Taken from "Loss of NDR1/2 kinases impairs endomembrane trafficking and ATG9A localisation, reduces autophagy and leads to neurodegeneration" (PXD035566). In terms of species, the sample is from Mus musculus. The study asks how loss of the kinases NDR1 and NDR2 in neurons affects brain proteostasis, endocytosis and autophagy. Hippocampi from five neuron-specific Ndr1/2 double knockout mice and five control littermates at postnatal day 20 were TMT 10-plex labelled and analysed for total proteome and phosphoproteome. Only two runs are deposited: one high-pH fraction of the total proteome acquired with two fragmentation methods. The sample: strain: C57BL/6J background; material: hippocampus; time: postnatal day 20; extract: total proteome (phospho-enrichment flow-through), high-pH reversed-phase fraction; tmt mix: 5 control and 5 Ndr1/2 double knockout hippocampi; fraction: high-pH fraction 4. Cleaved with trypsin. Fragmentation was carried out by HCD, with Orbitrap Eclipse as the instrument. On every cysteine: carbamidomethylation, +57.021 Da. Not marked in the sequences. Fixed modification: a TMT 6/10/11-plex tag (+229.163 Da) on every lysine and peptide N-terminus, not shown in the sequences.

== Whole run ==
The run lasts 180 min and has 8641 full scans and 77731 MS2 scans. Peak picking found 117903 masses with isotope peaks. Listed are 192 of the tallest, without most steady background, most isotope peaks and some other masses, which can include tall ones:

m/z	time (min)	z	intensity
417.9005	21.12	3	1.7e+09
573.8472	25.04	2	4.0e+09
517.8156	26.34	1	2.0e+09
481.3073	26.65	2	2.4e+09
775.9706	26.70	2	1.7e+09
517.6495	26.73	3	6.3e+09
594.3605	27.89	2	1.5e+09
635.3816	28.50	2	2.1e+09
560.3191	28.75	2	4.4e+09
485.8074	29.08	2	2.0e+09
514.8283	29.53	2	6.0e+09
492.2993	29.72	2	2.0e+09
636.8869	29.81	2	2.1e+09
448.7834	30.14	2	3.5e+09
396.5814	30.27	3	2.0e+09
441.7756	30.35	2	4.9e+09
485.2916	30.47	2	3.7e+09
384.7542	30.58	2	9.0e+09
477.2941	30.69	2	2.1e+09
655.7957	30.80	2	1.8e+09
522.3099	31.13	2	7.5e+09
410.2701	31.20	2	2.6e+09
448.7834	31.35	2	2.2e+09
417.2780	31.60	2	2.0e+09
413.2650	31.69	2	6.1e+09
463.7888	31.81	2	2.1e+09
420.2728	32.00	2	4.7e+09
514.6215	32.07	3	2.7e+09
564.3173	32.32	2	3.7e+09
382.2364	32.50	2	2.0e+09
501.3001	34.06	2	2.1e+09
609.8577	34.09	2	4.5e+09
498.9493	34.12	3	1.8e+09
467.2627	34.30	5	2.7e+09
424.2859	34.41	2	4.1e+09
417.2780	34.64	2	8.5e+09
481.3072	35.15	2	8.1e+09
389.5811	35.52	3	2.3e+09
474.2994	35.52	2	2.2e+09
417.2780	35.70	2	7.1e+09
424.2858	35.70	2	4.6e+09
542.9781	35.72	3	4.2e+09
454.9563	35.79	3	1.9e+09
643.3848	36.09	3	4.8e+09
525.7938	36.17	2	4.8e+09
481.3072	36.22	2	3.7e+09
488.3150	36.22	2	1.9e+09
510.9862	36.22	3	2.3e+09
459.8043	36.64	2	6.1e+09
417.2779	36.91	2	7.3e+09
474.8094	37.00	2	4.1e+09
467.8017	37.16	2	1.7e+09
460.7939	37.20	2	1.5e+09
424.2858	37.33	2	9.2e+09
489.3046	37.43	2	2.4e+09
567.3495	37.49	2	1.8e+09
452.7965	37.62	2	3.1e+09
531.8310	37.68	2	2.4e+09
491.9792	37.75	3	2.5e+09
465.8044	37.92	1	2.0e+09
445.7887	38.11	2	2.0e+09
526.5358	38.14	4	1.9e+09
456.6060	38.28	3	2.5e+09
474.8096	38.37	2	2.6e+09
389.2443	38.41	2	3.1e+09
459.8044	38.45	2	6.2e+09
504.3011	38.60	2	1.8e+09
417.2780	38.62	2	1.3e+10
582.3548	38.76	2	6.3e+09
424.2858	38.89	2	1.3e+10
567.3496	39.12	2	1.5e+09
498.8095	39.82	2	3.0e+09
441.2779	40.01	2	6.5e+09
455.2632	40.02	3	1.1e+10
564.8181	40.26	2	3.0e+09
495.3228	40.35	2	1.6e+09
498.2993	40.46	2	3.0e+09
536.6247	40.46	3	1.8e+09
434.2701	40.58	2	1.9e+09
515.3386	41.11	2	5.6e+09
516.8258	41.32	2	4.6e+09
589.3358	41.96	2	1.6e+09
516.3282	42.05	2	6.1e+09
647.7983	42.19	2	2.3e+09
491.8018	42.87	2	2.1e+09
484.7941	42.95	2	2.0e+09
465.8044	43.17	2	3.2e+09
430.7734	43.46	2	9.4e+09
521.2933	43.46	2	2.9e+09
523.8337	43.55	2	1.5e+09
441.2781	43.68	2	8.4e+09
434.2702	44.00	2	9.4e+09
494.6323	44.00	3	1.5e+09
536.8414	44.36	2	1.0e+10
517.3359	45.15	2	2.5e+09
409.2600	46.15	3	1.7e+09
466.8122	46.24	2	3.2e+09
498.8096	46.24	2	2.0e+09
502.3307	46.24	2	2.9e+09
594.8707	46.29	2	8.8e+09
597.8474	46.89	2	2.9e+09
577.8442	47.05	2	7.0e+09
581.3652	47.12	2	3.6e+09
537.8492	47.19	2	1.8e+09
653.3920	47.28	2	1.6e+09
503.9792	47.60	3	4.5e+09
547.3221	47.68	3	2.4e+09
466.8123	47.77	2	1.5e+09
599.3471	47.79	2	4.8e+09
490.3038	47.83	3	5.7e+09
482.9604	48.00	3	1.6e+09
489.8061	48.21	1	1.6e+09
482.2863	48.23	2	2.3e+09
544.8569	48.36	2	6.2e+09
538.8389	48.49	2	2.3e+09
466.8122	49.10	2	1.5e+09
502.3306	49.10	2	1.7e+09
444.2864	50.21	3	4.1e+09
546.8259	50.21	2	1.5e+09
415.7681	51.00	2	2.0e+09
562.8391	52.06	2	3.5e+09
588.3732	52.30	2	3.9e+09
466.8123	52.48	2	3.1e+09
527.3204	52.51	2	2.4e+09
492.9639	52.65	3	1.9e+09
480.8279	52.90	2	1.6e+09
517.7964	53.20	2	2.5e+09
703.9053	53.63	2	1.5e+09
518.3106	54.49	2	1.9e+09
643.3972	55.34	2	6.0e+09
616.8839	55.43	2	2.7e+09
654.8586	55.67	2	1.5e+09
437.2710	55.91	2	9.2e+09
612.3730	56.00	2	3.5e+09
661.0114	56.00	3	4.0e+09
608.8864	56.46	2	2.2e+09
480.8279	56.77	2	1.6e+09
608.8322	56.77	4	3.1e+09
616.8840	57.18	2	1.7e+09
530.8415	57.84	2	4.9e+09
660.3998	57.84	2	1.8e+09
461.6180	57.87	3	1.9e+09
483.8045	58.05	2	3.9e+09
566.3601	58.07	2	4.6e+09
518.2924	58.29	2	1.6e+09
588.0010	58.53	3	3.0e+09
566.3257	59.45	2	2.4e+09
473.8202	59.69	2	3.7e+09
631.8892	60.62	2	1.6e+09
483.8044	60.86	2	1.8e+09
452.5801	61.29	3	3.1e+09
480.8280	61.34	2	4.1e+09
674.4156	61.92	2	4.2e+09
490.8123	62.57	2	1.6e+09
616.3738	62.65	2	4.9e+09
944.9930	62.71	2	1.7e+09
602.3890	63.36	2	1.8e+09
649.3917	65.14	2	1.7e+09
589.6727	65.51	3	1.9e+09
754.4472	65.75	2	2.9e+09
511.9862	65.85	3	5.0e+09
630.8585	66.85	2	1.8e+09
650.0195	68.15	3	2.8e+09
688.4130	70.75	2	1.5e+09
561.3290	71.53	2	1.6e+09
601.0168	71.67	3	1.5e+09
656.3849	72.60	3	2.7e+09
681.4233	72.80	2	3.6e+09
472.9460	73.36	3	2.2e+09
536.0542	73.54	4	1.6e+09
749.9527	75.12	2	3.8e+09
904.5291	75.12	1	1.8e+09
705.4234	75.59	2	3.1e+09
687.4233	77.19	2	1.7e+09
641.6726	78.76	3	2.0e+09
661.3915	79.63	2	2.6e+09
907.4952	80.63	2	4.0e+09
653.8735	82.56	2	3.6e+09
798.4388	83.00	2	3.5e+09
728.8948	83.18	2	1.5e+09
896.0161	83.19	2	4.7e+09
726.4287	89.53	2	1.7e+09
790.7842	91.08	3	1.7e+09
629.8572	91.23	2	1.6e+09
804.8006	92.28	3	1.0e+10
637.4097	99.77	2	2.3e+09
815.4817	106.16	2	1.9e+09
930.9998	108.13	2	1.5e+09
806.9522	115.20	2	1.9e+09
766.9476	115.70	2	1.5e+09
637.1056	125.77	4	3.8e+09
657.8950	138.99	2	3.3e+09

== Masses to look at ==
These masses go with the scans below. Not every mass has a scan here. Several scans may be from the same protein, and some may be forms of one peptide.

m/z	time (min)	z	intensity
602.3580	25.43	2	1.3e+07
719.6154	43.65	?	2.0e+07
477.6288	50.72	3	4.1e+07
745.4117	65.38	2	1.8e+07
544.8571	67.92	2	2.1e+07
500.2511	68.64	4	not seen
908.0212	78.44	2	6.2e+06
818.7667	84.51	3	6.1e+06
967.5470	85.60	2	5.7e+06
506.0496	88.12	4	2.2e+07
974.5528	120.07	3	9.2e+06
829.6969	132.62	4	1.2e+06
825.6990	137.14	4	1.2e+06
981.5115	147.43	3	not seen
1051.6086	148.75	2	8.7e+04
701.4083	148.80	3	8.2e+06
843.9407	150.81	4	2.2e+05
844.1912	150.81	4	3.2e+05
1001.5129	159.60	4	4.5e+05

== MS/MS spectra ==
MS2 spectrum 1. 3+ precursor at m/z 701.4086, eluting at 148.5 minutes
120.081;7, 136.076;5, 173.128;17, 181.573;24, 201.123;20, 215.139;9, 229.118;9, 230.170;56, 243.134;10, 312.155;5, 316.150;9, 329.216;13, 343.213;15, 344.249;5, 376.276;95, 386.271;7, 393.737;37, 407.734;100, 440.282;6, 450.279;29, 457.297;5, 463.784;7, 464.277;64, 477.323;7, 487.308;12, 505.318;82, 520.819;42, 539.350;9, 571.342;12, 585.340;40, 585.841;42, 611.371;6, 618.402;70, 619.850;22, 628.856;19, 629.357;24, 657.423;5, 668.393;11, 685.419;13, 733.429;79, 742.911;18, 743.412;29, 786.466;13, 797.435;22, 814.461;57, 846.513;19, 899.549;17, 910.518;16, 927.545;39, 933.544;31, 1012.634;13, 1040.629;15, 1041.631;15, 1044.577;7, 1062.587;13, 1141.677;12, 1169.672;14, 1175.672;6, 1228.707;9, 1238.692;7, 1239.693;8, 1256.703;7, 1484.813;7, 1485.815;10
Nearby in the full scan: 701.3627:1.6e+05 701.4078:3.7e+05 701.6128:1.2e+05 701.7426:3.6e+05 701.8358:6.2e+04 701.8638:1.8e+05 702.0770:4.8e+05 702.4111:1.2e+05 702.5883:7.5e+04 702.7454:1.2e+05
Assignment: RAVEELLESLDLEK
Probability correct: 0.99
Not ruled out: none close
Peak annotations: 376.28 y1 +K; 505.32 y2 +E; 618.40 y3 +L; 733.43 y4 +D; 846.51 y5 +L; 933.54 y6 +S; 1062.59 y7 +E; 1175.67 y8 +L; 386.27 b1 +R; 685.42 b4 +AVE; 343.21 b4(2+); 814.46 b5 +E; 407.73 b5(2+); 927.55 b6 +L; 464.28 b6(2+); 1040.63 b7 +L; 520.82 b7(2+); 1169.67 b8 +E; 585.34 b8(2+); 1256.70 b9 +S; 628.86 b9(2+); 1484.81 b11 +LD; 742.91 b11(2+); 487.31 y2-18; 1044.58 y7-18; 440.28 b2-17; 539.35 b3-17; 668.39 b4-17; 797.44 b5-17; 910.52 b6-17; 1238.69 b9-18; 619.85 b9-18(2+); 657.42 a4; 786.47 a5; 899.55 a6; 1012.63 a7; 1141.68 a8; 1228.71 a9; 173.13 internal SL-28; 201.12 internal SL; 215.14 internal EL-28; 229.12 internal VE; 243.13 internal EL; 316.15 internal SLD; 230.17 intact tag; 585.84 b8(2+)+i; 629.36 b9(2+)+i; 743.41 b11(2+)+i; 1041.63 b7+i; 1239.69 b9-18+i; 1485.82 b11+i

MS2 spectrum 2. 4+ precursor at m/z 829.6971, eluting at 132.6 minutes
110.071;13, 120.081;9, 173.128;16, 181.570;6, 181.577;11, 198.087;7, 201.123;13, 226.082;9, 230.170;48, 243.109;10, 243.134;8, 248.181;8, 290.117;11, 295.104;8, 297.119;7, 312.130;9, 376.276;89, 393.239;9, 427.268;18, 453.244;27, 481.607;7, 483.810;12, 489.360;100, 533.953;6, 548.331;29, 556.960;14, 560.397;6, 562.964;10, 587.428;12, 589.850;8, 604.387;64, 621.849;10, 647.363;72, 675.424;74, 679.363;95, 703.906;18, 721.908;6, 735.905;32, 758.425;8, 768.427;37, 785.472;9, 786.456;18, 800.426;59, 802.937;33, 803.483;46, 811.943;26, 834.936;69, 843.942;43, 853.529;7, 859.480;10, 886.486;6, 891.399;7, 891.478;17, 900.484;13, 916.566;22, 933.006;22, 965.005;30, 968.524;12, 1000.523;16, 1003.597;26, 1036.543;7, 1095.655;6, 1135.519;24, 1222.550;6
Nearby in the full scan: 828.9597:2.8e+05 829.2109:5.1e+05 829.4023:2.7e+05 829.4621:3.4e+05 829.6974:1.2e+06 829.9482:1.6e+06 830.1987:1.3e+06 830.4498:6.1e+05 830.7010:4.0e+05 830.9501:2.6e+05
Assignment: KHELEM(ox)DLESLEAANQSLQADLK
Probability correct: 0.99
Not ruled out: none close
Peak annotations: 376.28 y1 +K; 489.36 y2 +L; 604.39 y3 +D; 675.42 y4 +A; 803.48 y5 +Q; 916.57 y6 +L; 1003.60 y7 +S; 587.43 b1 +K; 853.53 b3 +HE; 427.27 b3(2+); 483.81 b4(2+) +L; 1095.66 b5 +E; 548.33 b5(2+); 621.85 b6(2+) +M(ox); 679.36 b7(2+) +D; 453.24 b7(3+); 735.91 b8(2+) +L; 800.43 b9(2+) +E; 533.95 b9(3+); 843.94 b10(2+) +S; 562.96 b10(3+); 900.48 b11(2+) +L; 965.01 b12(2+) +E; 1000.52 b13(2+) +A; 785.47 y5-18; 786.46 y5-17; 393.24 y5-18(2+); 834.94 b10-18(2+); 891.48 b11-18(2+); 173.13 internal SL-28; 201.12 internal SL; 243.11 internal NQ; 243.13 internal EL; 110.07 Imm-H; 230.17 intact tag

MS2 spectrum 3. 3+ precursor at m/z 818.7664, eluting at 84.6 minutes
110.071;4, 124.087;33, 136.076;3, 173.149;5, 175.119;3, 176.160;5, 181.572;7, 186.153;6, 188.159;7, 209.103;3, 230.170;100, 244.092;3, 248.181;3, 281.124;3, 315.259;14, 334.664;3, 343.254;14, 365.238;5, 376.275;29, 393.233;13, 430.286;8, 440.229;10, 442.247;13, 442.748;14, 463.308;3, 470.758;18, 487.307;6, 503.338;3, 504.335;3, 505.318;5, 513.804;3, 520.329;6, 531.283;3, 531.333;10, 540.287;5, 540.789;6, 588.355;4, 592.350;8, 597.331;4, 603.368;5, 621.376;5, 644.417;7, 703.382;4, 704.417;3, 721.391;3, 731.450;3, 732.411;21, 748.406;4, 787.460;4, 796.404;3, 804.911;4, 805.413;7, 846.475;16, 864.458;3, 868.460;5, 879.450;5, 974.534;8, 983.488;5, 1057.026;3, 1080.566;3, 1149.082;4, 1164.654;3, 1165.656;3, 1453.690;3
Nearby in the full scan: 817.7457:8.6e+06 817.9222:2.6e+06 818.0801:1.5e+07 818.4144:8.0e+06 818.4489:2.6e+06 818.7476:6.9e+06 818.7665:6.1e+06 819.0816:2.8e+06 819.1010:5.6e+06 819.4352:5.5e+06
Assignment: LSTLSDQVNQRDFESEK
Probability correct: 0.99
Not ruled out: none close
Peak annotations: 376.28 y1 +K; 505.32 y2 +E; 592.35 y3 +S; 721.39 y4 +E; 868.46 y5 +F; 983.49 y6 +D; 804.91 y11(2+); 343.25 b1 +L; 430.29 b2 +S; 531.33 b3 +T; 644.42 b4 +L; 731.45 b5 +S; 846.48 b6 +D; 974.53 b7 +Q; 487.31 y2-18; 703.38 y4-18; 796.40 y11-17(2+); 315.26 a1; 503.34 a3; 230.17 intact tag; 805.41 y11(2+)+i

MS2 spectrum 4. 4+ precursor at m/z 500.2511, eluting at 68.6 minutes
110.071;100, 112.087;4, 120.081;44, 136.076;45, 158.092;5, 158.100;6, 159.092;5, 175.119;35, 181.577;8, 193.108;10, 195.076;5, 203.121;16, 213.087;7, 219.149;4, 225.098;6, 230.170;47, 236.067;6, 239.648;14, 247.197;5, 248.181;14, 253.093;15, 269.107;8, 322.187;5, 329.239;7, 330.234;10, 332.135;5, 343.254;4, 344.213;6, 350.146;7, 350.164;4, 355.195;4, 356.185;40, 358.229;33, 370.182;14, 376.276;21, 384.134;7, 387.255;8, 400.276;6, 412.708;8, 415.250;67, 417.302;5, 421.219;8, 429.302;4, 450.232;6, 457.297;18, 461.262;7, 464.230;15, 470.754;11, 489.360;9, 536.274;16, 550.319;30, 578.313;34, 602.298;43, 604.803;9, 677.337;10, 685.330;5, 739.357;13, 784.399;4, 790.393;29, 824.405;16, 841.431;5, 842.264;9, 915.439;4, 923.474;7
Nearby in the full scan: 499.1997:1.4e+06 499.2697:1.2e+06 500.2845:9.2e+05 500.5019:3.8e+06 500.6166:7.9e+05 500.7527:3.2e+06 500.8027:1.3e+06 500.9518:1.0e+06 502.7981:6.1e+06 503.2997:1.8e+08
Assignment: QGYPDHMVFSEFRR
Probability correct: 0.99
Not ruled out: none close
Peak annotations: 175.12 y1 +R; 239.65 y3(2+) +FR; 841.43 y6 +FSE; 421.22 y6(2+); 470.75 y7(2+) +V; 536.27 y8(2+) +M; 604.80 y9(2+) +H; 358.23 b1 +Q; 415.25 b2 +G; 578.31 b3 +Y; 790.39 b5 +PD; 464.23 b6(2+) +H; 158.09 y1-17; 461.26 y3-17; 677.34 y5-17; 824.41 y6-17; 412.71 y6-17(2+); 923.47 y7-17; 330.23 a1; 387.26 a2; 550.32 a3; 213.09 internal PD; 225.10 internal DH-28; 253.09 internal DH; 269.11 internal HM; 350.15 internal PDH; 384.13 internal DHM; 110.07 Imm-H; 112.09 Imm-R-17; 120.08 Imm-F; 136.08 Imm-Y; 230.17 intact tag

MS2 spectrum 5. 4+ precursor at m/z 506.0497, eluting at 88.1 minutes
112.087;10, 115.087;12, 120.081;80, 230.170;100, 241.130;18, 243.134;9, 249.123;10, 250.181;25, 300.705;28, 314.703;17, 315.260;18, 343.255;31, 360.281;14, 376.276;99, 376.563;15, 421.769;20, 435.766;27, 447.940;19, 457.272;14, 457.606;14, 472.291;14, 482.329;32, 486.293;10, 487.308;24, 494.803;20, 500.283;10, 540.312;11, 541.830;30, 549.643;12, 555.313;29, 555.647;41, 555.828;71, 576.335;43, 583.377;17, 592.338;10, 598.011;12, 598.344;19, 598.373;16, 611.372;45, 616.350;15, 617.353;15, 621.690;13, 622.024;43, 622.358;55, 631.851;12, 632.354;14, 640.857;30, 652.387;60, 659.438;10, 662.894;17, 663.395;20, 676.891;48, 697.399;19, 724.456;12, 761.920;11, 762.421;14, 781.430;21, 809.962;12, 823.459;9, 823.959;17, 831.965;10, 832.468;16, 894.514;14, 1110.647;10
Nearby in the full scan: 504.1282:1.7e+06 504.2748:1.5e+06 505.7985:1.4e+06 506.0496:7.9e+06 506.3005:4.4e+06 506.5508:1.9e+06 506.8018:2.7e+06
Assignment: IRELETRLEFEK
Probability correct: 0.99
Not ruled out: none close
Peak annotations: 376.28 y1 +K; 652.39 y3 +FE; 781.43 y4 +E; 894.51 y5 +L; 576.34 y7(2+) +TR; 640.86 y8(2+) +E; 697.40 y9(2+) +L; 761.92 y10(2+) +E; 343.26 b1 +I; 250.18 b2(2+) +R; 314.70 b3(2+) +E; 435.77 b5(2+) +LE; 486.29 b6(2+) +T; 376.56 b7(3+) +R; 457.27 b9(3+) +LE; 823.46 b11(2+) +FE; 487.31 y2-18; 631.85 y8-18(2+); 482.33 b2-17; 611.37 b3-17; 724.46 b4-17; 1110.65 b7-17; 555.83 b7-17(2+); 676.89 b9-17(2+); 315.26 a1; 243.13 internal EL; 500.28 internal LETR; 112.09 Imm-R-17; 120.08 Imm-F; 230.17 intact tag; 457.61 b9(3+)+i; 632.35 y8-18(2+)+i; 762.42 y10(2+)+i; 823.96 b11(2+)+i

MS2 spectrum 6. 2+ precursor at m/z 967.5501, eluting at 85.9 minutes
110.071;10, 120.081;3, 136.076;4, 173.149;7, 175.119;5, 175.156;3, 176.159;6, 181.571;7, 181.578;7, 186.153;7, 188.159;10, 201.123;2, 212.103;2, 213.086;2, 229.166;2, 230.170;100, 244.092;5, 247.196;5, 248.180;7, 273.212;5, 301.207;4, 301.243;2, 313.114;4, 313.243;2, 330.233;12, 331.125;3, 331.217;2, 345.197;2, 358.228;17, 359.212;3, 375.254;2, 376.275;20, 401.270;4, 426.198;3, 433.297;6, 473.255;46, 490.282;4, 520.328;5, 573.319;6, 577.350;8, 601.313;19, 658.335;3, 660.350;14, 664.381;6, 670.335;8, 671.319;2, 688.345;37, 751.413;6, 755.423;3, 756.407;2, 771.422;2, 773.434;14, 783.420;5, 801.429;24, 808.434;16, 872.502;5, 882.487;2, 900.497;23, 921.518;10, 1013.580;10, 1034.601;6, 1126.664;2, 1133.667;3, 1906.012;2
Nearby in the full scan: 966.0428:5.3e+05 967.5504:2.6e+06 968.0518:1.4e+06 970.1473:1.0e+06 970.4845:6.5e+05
Assignment: QDQSIVLLGSSGSGK
Probability correct: 0.99
Not ruled out: none close
Peak annotations: 376.28 y1 +K; 433.30 y2 +G; 520.33 y3 +S; 577.35 y4 +G; 664.38 y5 +S; 751.41 y6 +S; 808.43 y7 +G; 921.52 y8 +L; 1034.60 y9 +L; 1133.67 y10 +V; 358.23 b1 +Q; 473.26 b2 +D; 601.31 b3 +Q; 688.35 b4 +S; 801.43 b5 +I; 900.50 b6 +V; 1013.58 b7 +L; 1126.66 b8 +L; 670.34 b4-18; 671.32 b4-17; 783.42 b5-18; 882.49 b6-18; 330.23 a1; 573.32 a3; 660.35 a4; 773.43 a5; 872.50 a6; 201.12 internal SI; 244.09 internal DQ; 313.11 internal DQS-18; 331.13 internal DQS; 230.17 intact tag

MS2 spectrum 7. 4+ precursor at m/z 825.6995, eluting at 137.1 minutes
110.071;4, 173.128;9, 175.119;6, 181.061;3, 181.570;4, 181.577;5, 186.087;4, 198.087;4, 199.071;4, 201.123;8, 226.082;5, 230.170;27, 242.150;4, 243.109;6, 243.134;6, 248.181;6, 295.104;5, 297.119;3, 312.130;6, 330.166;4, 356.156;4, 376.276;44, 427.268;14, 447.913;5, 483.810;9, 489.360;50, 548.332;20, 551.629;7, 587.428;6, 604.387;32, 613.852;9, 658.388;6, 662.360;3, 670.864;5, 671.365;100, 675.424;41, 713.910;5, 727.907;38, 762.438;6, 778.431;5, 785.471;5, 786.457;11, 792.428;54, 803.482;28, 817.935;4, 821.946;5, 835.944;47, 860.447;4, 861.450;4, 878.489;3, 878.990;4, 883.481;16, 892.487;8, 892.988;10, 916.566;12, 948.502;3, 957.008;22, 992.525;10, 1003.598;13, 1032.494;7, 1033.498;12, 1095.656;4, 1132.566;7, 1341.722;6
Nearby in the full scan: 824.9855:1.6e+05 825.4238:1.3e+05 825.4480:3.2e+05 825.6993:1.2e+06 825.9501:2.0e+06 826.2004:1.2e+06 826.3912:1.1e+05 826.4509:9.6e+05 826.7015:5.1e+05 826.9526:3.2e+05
Compared with scan 2, the neutral mass is about 15.99 Da lighter. Shared peaks include scan 2's b5(2+), y1, y2, y3, y4, y5, y6 and y7. Shifted by that mass, divided by the ion's charge: scan 2's b6(2+) to 613.85, b7(2+) to 671.37, b7(3+) to 447.91, b8(2+) to 727.91, b9(2+) to 792.43.
Assignment: KHELEMDLESLEAANQSLQADLK
Probability correct: 0.99
Not ruled out: none close
Peak annotations: 376.28 y1 +K; 489.36 y2 +L; 604.39 y3 +D; 675.42 y4 +A; 803.48 y5 +Q; 916.57 y6 +L; 1003.60 y7 +S; 587.43 b1 +K; 427.27 b3(2+) +HE; 483.81 b4(2+) +L; 1095.66 b5 +E; 548.33 b5(2+); 613.85 b6(2+) +M; 1341.72 b7 +D; 671.37 b7(2+); 447.91 b7(3+); 727.91 b8(2+) +L; 792.43 b9(2+) +E; 835.94 b10(2+) +S; 892.49 b11(2+) +L; 957.01 b12(2+) +E; 992.53 b13(2+) +A; 785.47 y5-18; 786.46 y5-17; 662.36 b7-18(2+); 883.48 b11-18(2+); 948.50 b12-17(2+); 173.13 internal SL-28; 186.09 internal AN; 201.12 internal SL; 242.15 internal LQ; 243.11 internal NQ; 243.13 internal EL; 330.17 internal LES; 110.07 Imm-H; 230.17 intact tag; 892.99 b11(2+)+i

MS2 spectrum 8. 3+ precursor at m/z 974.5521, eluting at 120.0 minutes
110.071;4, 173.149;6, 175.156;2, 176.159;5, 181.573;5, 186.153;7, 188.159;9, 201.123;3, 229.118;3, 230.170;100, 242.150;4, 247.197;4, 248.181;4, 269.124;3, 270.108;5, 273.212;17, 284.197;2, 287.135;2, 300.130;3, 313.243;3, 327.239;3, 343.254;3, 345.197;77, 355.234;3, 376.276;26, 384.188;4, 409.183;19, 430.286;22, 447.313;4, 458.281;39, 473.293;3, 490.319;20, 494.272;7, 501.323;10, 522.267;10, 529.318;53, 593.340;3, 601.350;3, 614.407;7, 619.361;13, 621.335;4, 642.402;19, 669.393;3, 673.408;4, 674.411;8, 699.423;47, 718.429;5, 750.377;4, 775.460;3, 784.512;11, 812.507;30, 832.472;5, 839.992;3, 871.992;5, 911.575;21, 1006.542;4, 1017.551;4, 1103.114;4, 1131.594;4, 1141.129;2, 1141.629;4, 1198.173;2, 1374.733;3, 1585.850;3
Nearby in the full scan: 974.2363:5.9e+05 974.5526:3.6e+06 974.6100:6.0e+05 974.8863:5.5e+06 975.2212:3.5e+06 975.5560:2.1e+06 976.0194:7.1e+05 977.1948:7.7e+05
Assignment: DLALGLVPGDRLVEINGQNVENK
Probability correct: 0.99
Not ruled out: none close
Peak annotations: 376.28 y1 +K; 490.32 y2 +N; 619.36 y3 +E; 718.43 y4 +V; 832.47 y5 +N; 1017.55 y7 +GQ; 1131.59 y8 +N; 345.20 b1 +D; 458.28 b2 +L; 529.32 b3 +A; 642.40 b4 +L; 699.42 b5 +G; 812.51 b6 +L; 911.58 b7 +V; 473.29 y2-17; 601.35 y3-18; 1103.11 y18-18(2+); 430.29 a2; 501.32 a3; 614.41 a4; 784.51 a6; 201.12 internal VE-28; 229.12 internal VE; 242.15 internal ALG; 270.11 internal PGD; 284.20 internal LGL; 300.13 internal NGQ; 355.23 internal LALG; 230.17 intact tag

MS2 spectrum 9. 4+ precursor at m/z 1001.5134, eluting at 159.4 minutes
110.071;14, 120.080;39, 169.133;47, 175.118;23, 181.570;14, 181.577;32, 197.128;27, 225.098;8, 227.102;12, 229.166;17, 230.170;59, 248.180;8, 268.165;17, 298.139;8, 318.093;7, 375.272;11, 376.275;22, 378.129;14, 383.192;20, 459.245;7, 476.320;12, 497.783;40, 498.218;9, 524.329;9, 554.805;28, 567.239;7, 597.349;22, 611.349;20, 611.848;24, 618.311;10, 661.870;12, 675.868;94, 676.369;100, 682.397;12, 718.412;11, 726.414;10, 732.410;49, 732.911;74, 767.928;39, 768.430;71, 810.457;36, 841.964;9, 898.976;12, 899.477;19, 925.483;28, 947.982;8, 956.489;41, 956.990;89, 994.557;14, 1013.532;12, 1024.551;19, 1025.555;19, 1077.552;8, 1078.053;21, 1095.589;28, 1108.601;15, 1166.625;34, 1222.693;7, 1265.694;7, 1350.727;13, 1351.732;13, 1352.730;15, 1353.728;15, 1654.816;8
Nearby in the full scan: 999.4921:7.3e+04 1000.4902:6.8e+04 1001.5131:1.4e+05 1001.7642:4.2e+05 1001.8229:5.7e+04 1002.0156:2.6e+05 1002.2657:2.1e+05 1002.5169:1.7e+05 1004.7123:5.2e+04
Assignment: YKEDNIELAFDDLEPVADDSVAAVDQASHLVR
Probability correct: 0.99
Not ruled out: none close
Peak annotations: 175.12 y1 +R; 524.33 y4 +HLV; 682.40 y6 +AS; 810.46 y7 +Q; 925.48 y8 +D; 1024.55 y9 +V; 1095.59 y10 +A; 1166.63 y11 +A; 1265.69 y12 +V; 1352.73 y13 +S; 994.56 b4; 497.78 b4(2+); 1108.60 b5 +N; 554.81 b5(2+); 611.35 b6(2+) +I; 1350.73 b7 +E; 675.87 b7(2+); 732.41 b8(2+) +L; 767.93 b9(2+) +A; 898.98 b11(2+) +FD; 956.49 b12(2+) +D; 1077.55 b14(2+) +LE; 947.98 b12-17(2+); 169.13 internal PV-28; 197.13 internal PV; 225.10 internal SH; 227.10 internal EP; 268.17 internal PVA; 318.09 internal DDS; 378.13 internal FDD; 383.19 internal PVAD; 498.22 internal PVADD; 110.07 Imm-H; 120.08 Imm-F; 230.17 intact tag; 611.85 b6(2+)+i; 676.37 b7(2+)+i; 732.91 b8(2+)+i; 768.43 b9(2+)+i; 899.48 b11(2+)+i; 956.99 b12(2+)+i; 1025.56 y9+i; 1078.05 b14(2+)+i; 1351.73 b7+i; 1353.73 y13+i

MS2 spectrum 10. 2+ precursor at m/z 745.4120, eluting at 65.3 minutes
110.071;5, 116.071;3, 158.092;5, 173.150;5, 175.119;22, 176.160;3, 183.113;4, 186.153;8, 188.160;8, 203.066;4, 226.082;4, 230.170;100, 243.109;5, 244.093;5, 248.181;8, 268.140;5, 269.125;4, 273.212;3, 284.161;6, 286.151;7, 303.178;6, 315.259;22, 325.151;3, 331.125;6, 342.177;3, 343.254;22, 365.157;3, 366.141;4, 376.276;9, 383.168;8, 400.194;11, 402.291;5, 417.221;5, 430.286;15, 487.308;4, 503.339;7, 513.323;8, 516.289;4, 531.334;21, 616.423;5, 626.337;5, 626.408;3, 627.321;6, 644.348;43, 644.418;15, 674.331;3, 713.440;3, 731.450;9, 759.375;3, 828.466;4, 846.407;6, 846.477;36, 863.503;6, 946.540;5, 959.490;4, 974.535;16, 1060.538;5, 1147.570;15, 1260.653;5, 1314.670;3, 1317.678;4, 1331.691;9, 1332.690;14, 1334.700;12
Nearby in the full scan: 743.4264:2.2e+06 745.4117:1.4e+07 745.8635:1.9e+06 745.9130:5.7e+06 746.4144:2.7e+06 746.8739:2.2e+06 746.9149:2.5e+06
Compared with scan 3, the neutral mass is about 964.47 Da lighter. Recurring here: that scan's b1, b2, b3, b4, b5, b6 and b7.
Assignment: LSTLSDQVNQR
Probability correct: 0.99
Not ruled out: none close
Peak annotations: 175.12 y1 +R; 303.18 y2 +Q; 417.22 y3 +N; 516.29 y4 +V; 644.35 y5 +Q; 759.38 y6 +D; 846.41 y7 +S; 959.49 y8 +L; 1060.54 y9 +T; 1147.57 y10 +S; 343.25 b1 +L; 430.29 b2 +S; 531.33 b3 +T; 644.42 b4 +L; 731.45 b5 +S; 846.48 b6 +D; 974.54 b7 +Q; 158.09 y1-17; 286.15 y2-17; 400.19 y3-17; 627.32 y5-17; 513.32 b3-18; 626.41 b4-18; 713.44 b5-18; 828.47 b6-18; 315.26 a1; 402.29 a2; 503.34 a3; 616.42 a4; 946.54 a7; 203.07 internal SD; 243.11 internal NQ; 244.09 internal DQ; 331.13 internal SDQ; 342.18 internal QVN; 230.17 intact tag

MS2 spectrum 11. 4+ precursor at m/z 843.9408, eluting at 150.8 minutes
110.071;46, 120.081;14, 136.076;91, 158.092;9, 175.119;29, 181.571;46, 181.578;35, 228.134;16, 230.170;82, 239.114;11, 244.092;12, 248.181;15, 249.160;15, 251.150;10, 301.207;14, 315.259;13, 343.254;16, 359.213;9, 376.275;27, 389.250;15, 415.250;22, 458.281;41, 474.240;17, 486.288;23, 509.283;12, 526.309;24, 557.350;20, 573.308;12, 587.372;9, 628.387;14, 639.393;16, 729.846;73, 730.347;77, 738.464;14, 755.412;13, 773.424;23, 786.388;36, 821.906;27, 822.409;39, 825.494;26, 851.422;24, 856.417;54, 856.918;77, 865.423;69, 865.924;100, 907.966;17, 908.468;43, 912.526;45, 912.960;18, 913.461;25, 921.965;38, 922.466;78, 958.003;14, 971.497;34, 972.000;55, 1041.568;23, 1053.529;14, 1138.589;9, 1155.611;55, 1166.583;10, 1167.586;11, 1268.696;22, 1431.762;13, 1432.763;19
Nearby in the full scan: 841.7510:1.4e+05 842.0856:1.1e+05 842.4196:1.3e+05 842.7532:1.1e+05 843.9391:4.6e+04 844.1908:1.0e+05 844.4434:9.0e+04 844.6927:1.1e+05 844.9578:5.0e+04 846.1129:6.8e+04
Assignment: ANAPSCDRLEDLASLVYLNESSVLHTLR
Probability correct: 0.99
Not ruled out: none close
Peak annotations: 175.12 y1 +R; 389.25 y3 +TL; 526.31 y4 +H; 639.39 y5 +L; 738.46 y6 +V; 825.49 y7 +S; 912.53 y8 +S; 1041.57 y9 +E; 1155.61 y10 +N; 1268.70 y11 +L; 1431.76 y12 +Y; 301.21 b1 +A; 415.25 b2 +N; 486.29 b3 +A; 729.85 b11(2+); 786.39 b12(2+) +L; 821.91 b13(2+) +A; 865.42 b14(2+) +S; 921.97 b15(2+) +L; 971.50 b16(2+) +V; 158.09 y1-17; 509.28 y4-17; 1138.59 y10-17; 856.42 b14-18(2+); 912.96 b15-18(2+); 228.13 internal LN; 239.11 internal HT; 244.09 internal NE; 251.15 internal LH; 110.07 Imm-H; 136.08 Imm-Y; 230.17 intact tag; 730.35 b11(2+)+i; 822.41 b13(2+)+i; 856.92 b14-18(2+)+i; 865.92 b14(2+)+i; 913.46 b15-18(2+)+i; 922.47 b15(2+)+i; 972.00 b16(2+)+i; 1432.76 y12+i

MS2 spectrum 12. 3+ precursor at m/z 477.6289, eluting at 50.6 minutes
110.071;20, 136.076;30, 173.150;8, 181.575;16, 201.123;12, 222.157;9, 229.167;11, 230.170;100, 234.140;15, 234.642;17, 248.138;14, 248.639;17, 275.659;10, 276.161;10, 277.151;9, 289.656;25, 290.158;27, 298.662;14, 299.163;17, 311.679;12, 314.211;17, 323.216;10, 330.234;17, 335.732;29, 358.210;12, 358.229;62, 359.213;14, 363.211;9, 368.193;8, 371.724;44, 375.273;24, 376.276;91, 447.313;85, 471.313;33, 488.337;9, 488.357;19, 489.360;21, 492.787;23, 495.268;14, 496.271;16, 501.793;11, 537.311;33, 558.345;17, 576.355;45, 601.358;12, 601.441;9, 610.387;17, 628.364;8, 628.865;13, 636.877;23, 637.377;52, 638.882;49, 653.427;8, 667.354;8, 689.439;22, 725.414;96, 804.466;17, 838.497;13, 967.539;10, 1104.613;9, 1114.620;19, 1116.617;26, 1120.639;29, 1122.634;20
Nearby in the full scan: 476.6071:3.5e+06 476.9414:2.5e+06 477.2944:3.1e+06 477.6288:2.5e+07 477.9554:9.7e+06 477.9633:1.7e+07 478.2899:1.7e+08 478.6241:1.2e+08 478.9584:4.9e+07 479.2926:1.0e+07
Assignment: QLRDLEAK
Probability correct: 0.99
Not ruled out: none close
Peak annotations: 376.28 y1 +K; 447.31 y2 +A; 576.36 y3 +E; 689.44 y4 +L; 804.47 y5 +D; 358.23 b1 +Q; 471.31 b2 +L; 314.21 b3(2+) +R; 371.72 b4(2+) +D; 492.79 b6(2+) +LE; 558.35 y3-18; 610.39 b3-17; 725.41 b4-17; 363.21 b4-17(2+); 838.50 b5-17; 967.54 b6-17; 330.23 a1; 230.17 intact tag

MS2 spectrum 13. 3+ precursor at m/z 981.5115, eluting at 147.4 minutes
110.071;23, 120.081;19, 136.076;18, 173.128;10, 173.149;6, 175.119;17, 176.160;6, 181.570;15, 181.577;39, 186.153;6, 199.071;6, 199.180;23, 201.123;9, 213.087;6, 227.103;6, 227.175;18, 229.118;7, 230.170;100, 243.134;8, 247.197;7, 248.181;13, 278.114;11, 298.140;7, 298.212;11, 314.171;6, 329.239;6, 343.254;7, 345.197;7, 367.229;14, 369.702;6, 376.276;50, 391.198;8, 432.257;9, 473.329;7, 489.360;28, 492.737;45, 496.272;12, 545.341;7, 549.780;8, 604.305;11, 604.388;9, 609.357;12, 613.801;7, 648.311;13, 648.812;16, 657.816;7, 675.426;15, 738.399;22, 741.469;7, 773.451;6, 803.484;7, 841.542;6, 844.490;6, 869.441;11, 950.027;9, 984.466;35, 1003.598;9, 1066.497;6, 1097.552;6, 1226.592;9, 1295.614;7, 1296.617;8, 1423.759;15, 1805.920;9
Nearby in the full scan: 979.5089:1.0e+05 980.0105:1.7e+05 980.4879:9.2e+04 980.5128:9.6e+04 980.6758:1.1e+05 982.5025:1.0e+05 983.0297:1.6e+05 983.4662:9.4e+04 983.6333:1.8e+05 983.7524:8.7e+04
Relative to scan 7, this peptide measures about 357.26 Da lighter. Recurring here: that scan's y1, y2, y3, y4, y5 and y7. Shifted by that mass, divided by the ion's charge: scan 7's b5 to 738.40 (b4 here), b5(2+) to 369.70 (b4(2+) here), b7 to 984.47 (b6 here), b7(2+) to 492.74 (b6(2+) here), b9(2+) to 613.80 (b8(2+) here).
Assignment: HELEMDLESLEAANQSLQADLK
Probability correct: 0.99
Not ruled out: none close
Peak annotations: 376.28 y1 +K; 489.36 y2 +L; 604.39 y3 +D; 675.43 y4 +A; 803.48 y5 +Q; 1003.60 y7 +SL; 367.23 b1 +H; 496.27 b2 +E; 609.36 b3 +L; 738.40 b4 +E; 369.70 b4(2+); 869.44 b5 +M; 984.47 b6 +D; 492.74 b6(2+); 1097.55 b7 +L; 1226.59 b8 +E; 613.80 b8(2+); 1295.61 b9-18; 648.31 b9-18(2+); 314.17 internal LEA; 110.07 Imm-H; 230.17 intact tag; 648.81 b9-18(2+)+i; 1296.62 b9-18+i

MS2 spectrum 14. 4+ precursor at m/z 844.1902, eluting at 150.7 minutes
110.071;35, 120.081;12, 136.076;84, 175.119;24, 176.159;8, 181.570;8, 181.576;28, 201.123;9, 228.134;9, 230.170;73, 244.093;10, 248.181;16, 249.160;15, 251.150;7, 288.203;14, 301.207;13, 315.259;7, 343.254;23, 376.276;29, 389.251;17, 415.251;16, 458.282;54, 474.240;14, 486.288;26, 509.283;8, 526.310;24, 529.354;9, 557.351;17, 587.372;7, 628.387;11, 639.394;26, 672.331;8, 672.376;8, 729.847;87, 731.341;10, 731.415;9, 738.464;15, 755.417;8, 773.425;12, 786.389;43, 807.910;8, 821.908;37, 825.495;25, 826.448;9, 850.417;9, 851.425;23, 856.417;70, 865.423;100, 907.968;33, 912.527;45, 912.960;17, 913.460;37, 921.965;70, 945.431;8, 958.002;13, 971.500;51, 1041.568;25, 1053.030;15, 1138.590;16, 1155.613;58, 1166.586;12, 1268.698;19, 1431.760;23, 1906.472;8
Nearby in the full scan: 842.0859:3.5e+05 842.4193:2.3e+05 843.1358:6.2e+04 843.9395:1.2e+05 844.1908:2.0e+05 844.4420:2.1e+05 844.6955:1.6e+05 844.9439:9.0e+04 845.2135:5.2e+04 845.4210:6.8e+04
Assignment: ANAPSCDRLEDLASLVYLNESSVLHTLR at M+1
Probability correct: 0.99
Not ruled out: none close
Peak annotations: 175.12 y1 +R; 288.20 y2 +L; 389.25 y3 +T; 526.31 y4 +H; 639.39 y5 +L; 738.46 y6 +V; 825.50 y7 +S; 912.53 y8 +S; 1041.57 y9 +E; 1155.61 y10 +N; 1268.70 y11 +L; 1431.76 y12 +Y; 301.21 b1 +A; 415.25 b2 +N; 486.29 b3 +A; 945.43 b7; 672.33 b10(2+) +RLE; 729.85 b11(2+) +D; 786.39 b12(2+) +L; 821.91 b13(2+) +A; 865.42 b14(2+) +S; 921.97 b15(2+) +L; 971.50 b16(2+) +V; 1053.03 b17(2+) +Y; 1166.59 b19(2+) +LN; 509.28 y4-17; 1138.59 y10-17; 856.42 b14-18(2+); 912.96 b15-18(2+); 913.46 b15-17(2+); 201.12 internal SL; 228.13 internal LN; 244.09 internal NE; 251.15 internal LH; 110.07 Imm-H; 136.08 Imm-Y; 230.17 intact tag

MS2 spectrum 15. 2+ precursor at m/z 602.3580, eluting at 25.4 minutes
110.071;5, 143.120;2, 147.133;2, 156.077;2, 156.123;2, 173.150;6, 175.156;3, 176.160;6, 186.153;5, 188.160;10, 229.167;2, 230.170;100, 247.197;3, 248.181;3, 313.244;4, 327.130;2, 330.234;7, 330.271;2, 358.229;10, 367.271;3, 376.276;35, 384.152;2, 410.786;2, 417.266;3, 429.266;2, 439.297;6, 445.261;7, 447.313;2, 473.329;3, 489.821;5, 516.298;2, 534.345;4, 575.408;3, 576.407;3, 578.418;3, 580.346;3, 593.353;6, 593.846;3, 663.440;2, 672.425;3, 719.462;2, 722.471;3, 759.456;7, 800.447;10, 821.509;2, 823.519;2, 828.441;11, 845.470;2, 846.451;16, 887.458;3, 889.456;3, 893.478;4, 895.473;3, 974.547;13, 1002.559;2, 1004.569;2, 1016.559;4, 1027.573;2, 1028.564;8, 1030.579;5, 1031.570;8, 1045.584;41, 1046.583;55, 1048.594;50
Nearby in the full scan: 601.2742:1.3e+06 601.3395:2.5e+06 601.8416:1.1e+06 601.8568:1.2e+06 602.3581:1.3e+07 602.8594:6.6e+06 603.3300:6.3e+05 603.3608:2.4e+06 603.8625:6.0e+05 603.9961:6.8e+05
Assignment: QSPQSAK
Probability correct: 0.98
Not ruled out: none close
Peak annotations: 376.28 y1 +K; 447.31 y2 +A; 534.35 y3 +S; 759.46 y5 +PQ; 358.23 b1 +Q; 445.26 b2 +S; 828.44 b6; 330.23 a1; 417.27 a2; 800.45 a6; 593.35 prec-18(2+); 593.85 prec-17(2+); 230.17 intact tag

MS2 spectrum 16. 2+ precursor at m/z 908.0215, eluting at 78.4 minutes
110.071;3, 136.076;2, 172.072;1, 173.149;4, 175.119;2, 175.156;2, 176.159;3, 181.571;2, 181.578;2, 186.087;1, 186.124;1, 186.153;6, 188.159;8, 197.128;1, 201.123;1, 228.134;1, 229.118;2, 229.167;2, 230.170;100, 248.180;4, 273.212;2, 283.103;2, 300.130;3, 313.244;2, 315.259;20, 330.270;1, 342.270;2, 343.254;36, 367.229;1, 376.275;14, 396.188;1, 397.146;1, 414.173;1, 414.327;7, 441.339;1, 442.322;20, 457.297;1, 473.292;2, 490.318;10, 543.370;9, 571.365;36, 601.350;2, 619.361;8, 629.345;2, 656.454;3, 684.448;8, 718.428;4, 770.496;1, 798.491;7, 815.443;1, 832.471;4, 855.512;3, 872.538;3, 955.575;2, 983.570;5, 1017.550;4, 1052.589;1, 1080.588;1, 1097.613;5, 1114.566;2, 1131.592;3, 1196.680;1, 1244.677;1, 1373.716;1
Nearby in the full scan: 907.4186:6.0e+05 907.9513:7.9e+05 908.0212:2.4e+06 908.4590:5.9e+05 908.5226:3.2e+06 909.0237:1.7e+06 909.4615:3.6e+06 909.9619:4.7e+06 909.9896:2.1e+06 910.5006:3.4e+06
Compared with scan 8, this peptide measures about 1106.61 Da lighter. Recurring here: that scan's y1, y2, y3, y4, y5, y7 and y8.
Assignment: LVEINGQNVENK
Probability correct: 0.99
Not ruled out: none close
Peak annotations: 376.28 y1 +K; 490.32 y2 +N; 619.36 y3 +E; 718.43 y4 +V; 832.47 y5 +N; 1017.55 y7 +GQ; 1131.59 y8 +N; 1244.68 y9 +I; 1373.72 y10 +E; 343.25 b1 +L; 442.32 b2 +V; 571.37 b3 +E; 684.45 b4 +I; 798.49 b5 +N; 855.51 b6 +G; 983.57 b7 +Q; 1097.61 b8 +N; 1196.68 b9 +V; 473.29 y2-17; 601.35 y3-18; 815.44 y5-17; 1114.57 y8-17; 1080.59 b8-17; 315.26 a1; 414.33 a2; 543.37 a3; 656.45 a4; 770.50 a5; 955.58 a7; 172.07 internal NG; 186.09 internal GQ; 201.12 internal VE-28; 228.13 internal IN; 229.12 internal VE; 300.13 internal NGQ; 414.17 internal NGQN; 230.17 intact tag

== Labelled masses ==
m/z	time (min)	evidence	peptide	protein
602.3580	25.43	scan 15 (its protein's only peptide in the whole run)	QSPQSAK	Vstm2a (rests on one peptide)
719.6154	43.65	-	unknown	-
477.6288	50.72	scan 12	QLRDLEAK	Myo18a
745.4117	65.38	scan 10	LSTLSDQVNQR	Myo18a
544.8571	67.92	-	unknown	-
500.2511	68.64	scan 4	QGYPDHMVFSEFRR	Myo18a
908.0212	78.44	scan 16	LVEINGQNVENK	Myo18a
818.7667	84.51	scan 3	LSTLSDQVNQRDFESEK	Myo18a
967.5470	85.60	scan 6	QDQSIVLLGSSGSGK	Myo18a
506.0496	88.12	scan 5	IRELETRLEFEK	Myo18a
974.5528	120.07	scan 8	DLALGLVPGDRLVEINGQNVENK	Myo18a
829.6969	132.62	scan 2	KHELEM(ox)DLESLEAANQSLQADLK	Myo18a
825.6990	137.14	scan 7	KHELEMDLESLEAANQSLQADLK	Myo18a
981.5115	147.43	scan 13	HELEMDLESLEAANQSLQADLK	Myo18a
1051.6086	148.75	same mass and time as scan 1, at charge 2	RAVEELLESLDLEK	Myo18a
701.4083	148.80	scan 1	RAVEELLESLDLEK	Myo18a
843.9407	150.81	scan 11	ANAPSCDRLEDLASLVYLNESSVLHTLR	Myo18a
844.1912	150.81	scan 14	ANAPSCDRLEDLASLVYLNESSVLHTLR at M+1	Myo18a
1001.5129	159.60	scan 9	YKEDNIELAFDDLEPVADDSVAAVDQASHLVR	Myo18a

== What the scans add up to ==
- Scans 1, 2, 3, 4, 5, 6, 7, 8, 9, 10, 11, 12, 13, 14 and 16: 13 peptides of Unconventional myosin-XVIIIa (Myo18a, Q9JMH9). These scans cover residues 265-287, 399-426, 490-504, 833-864, 1106-1119, 1143-1156, 1539-1546, 1632-1648, 1820-1831 and 1897-1919 of its 2050 residues.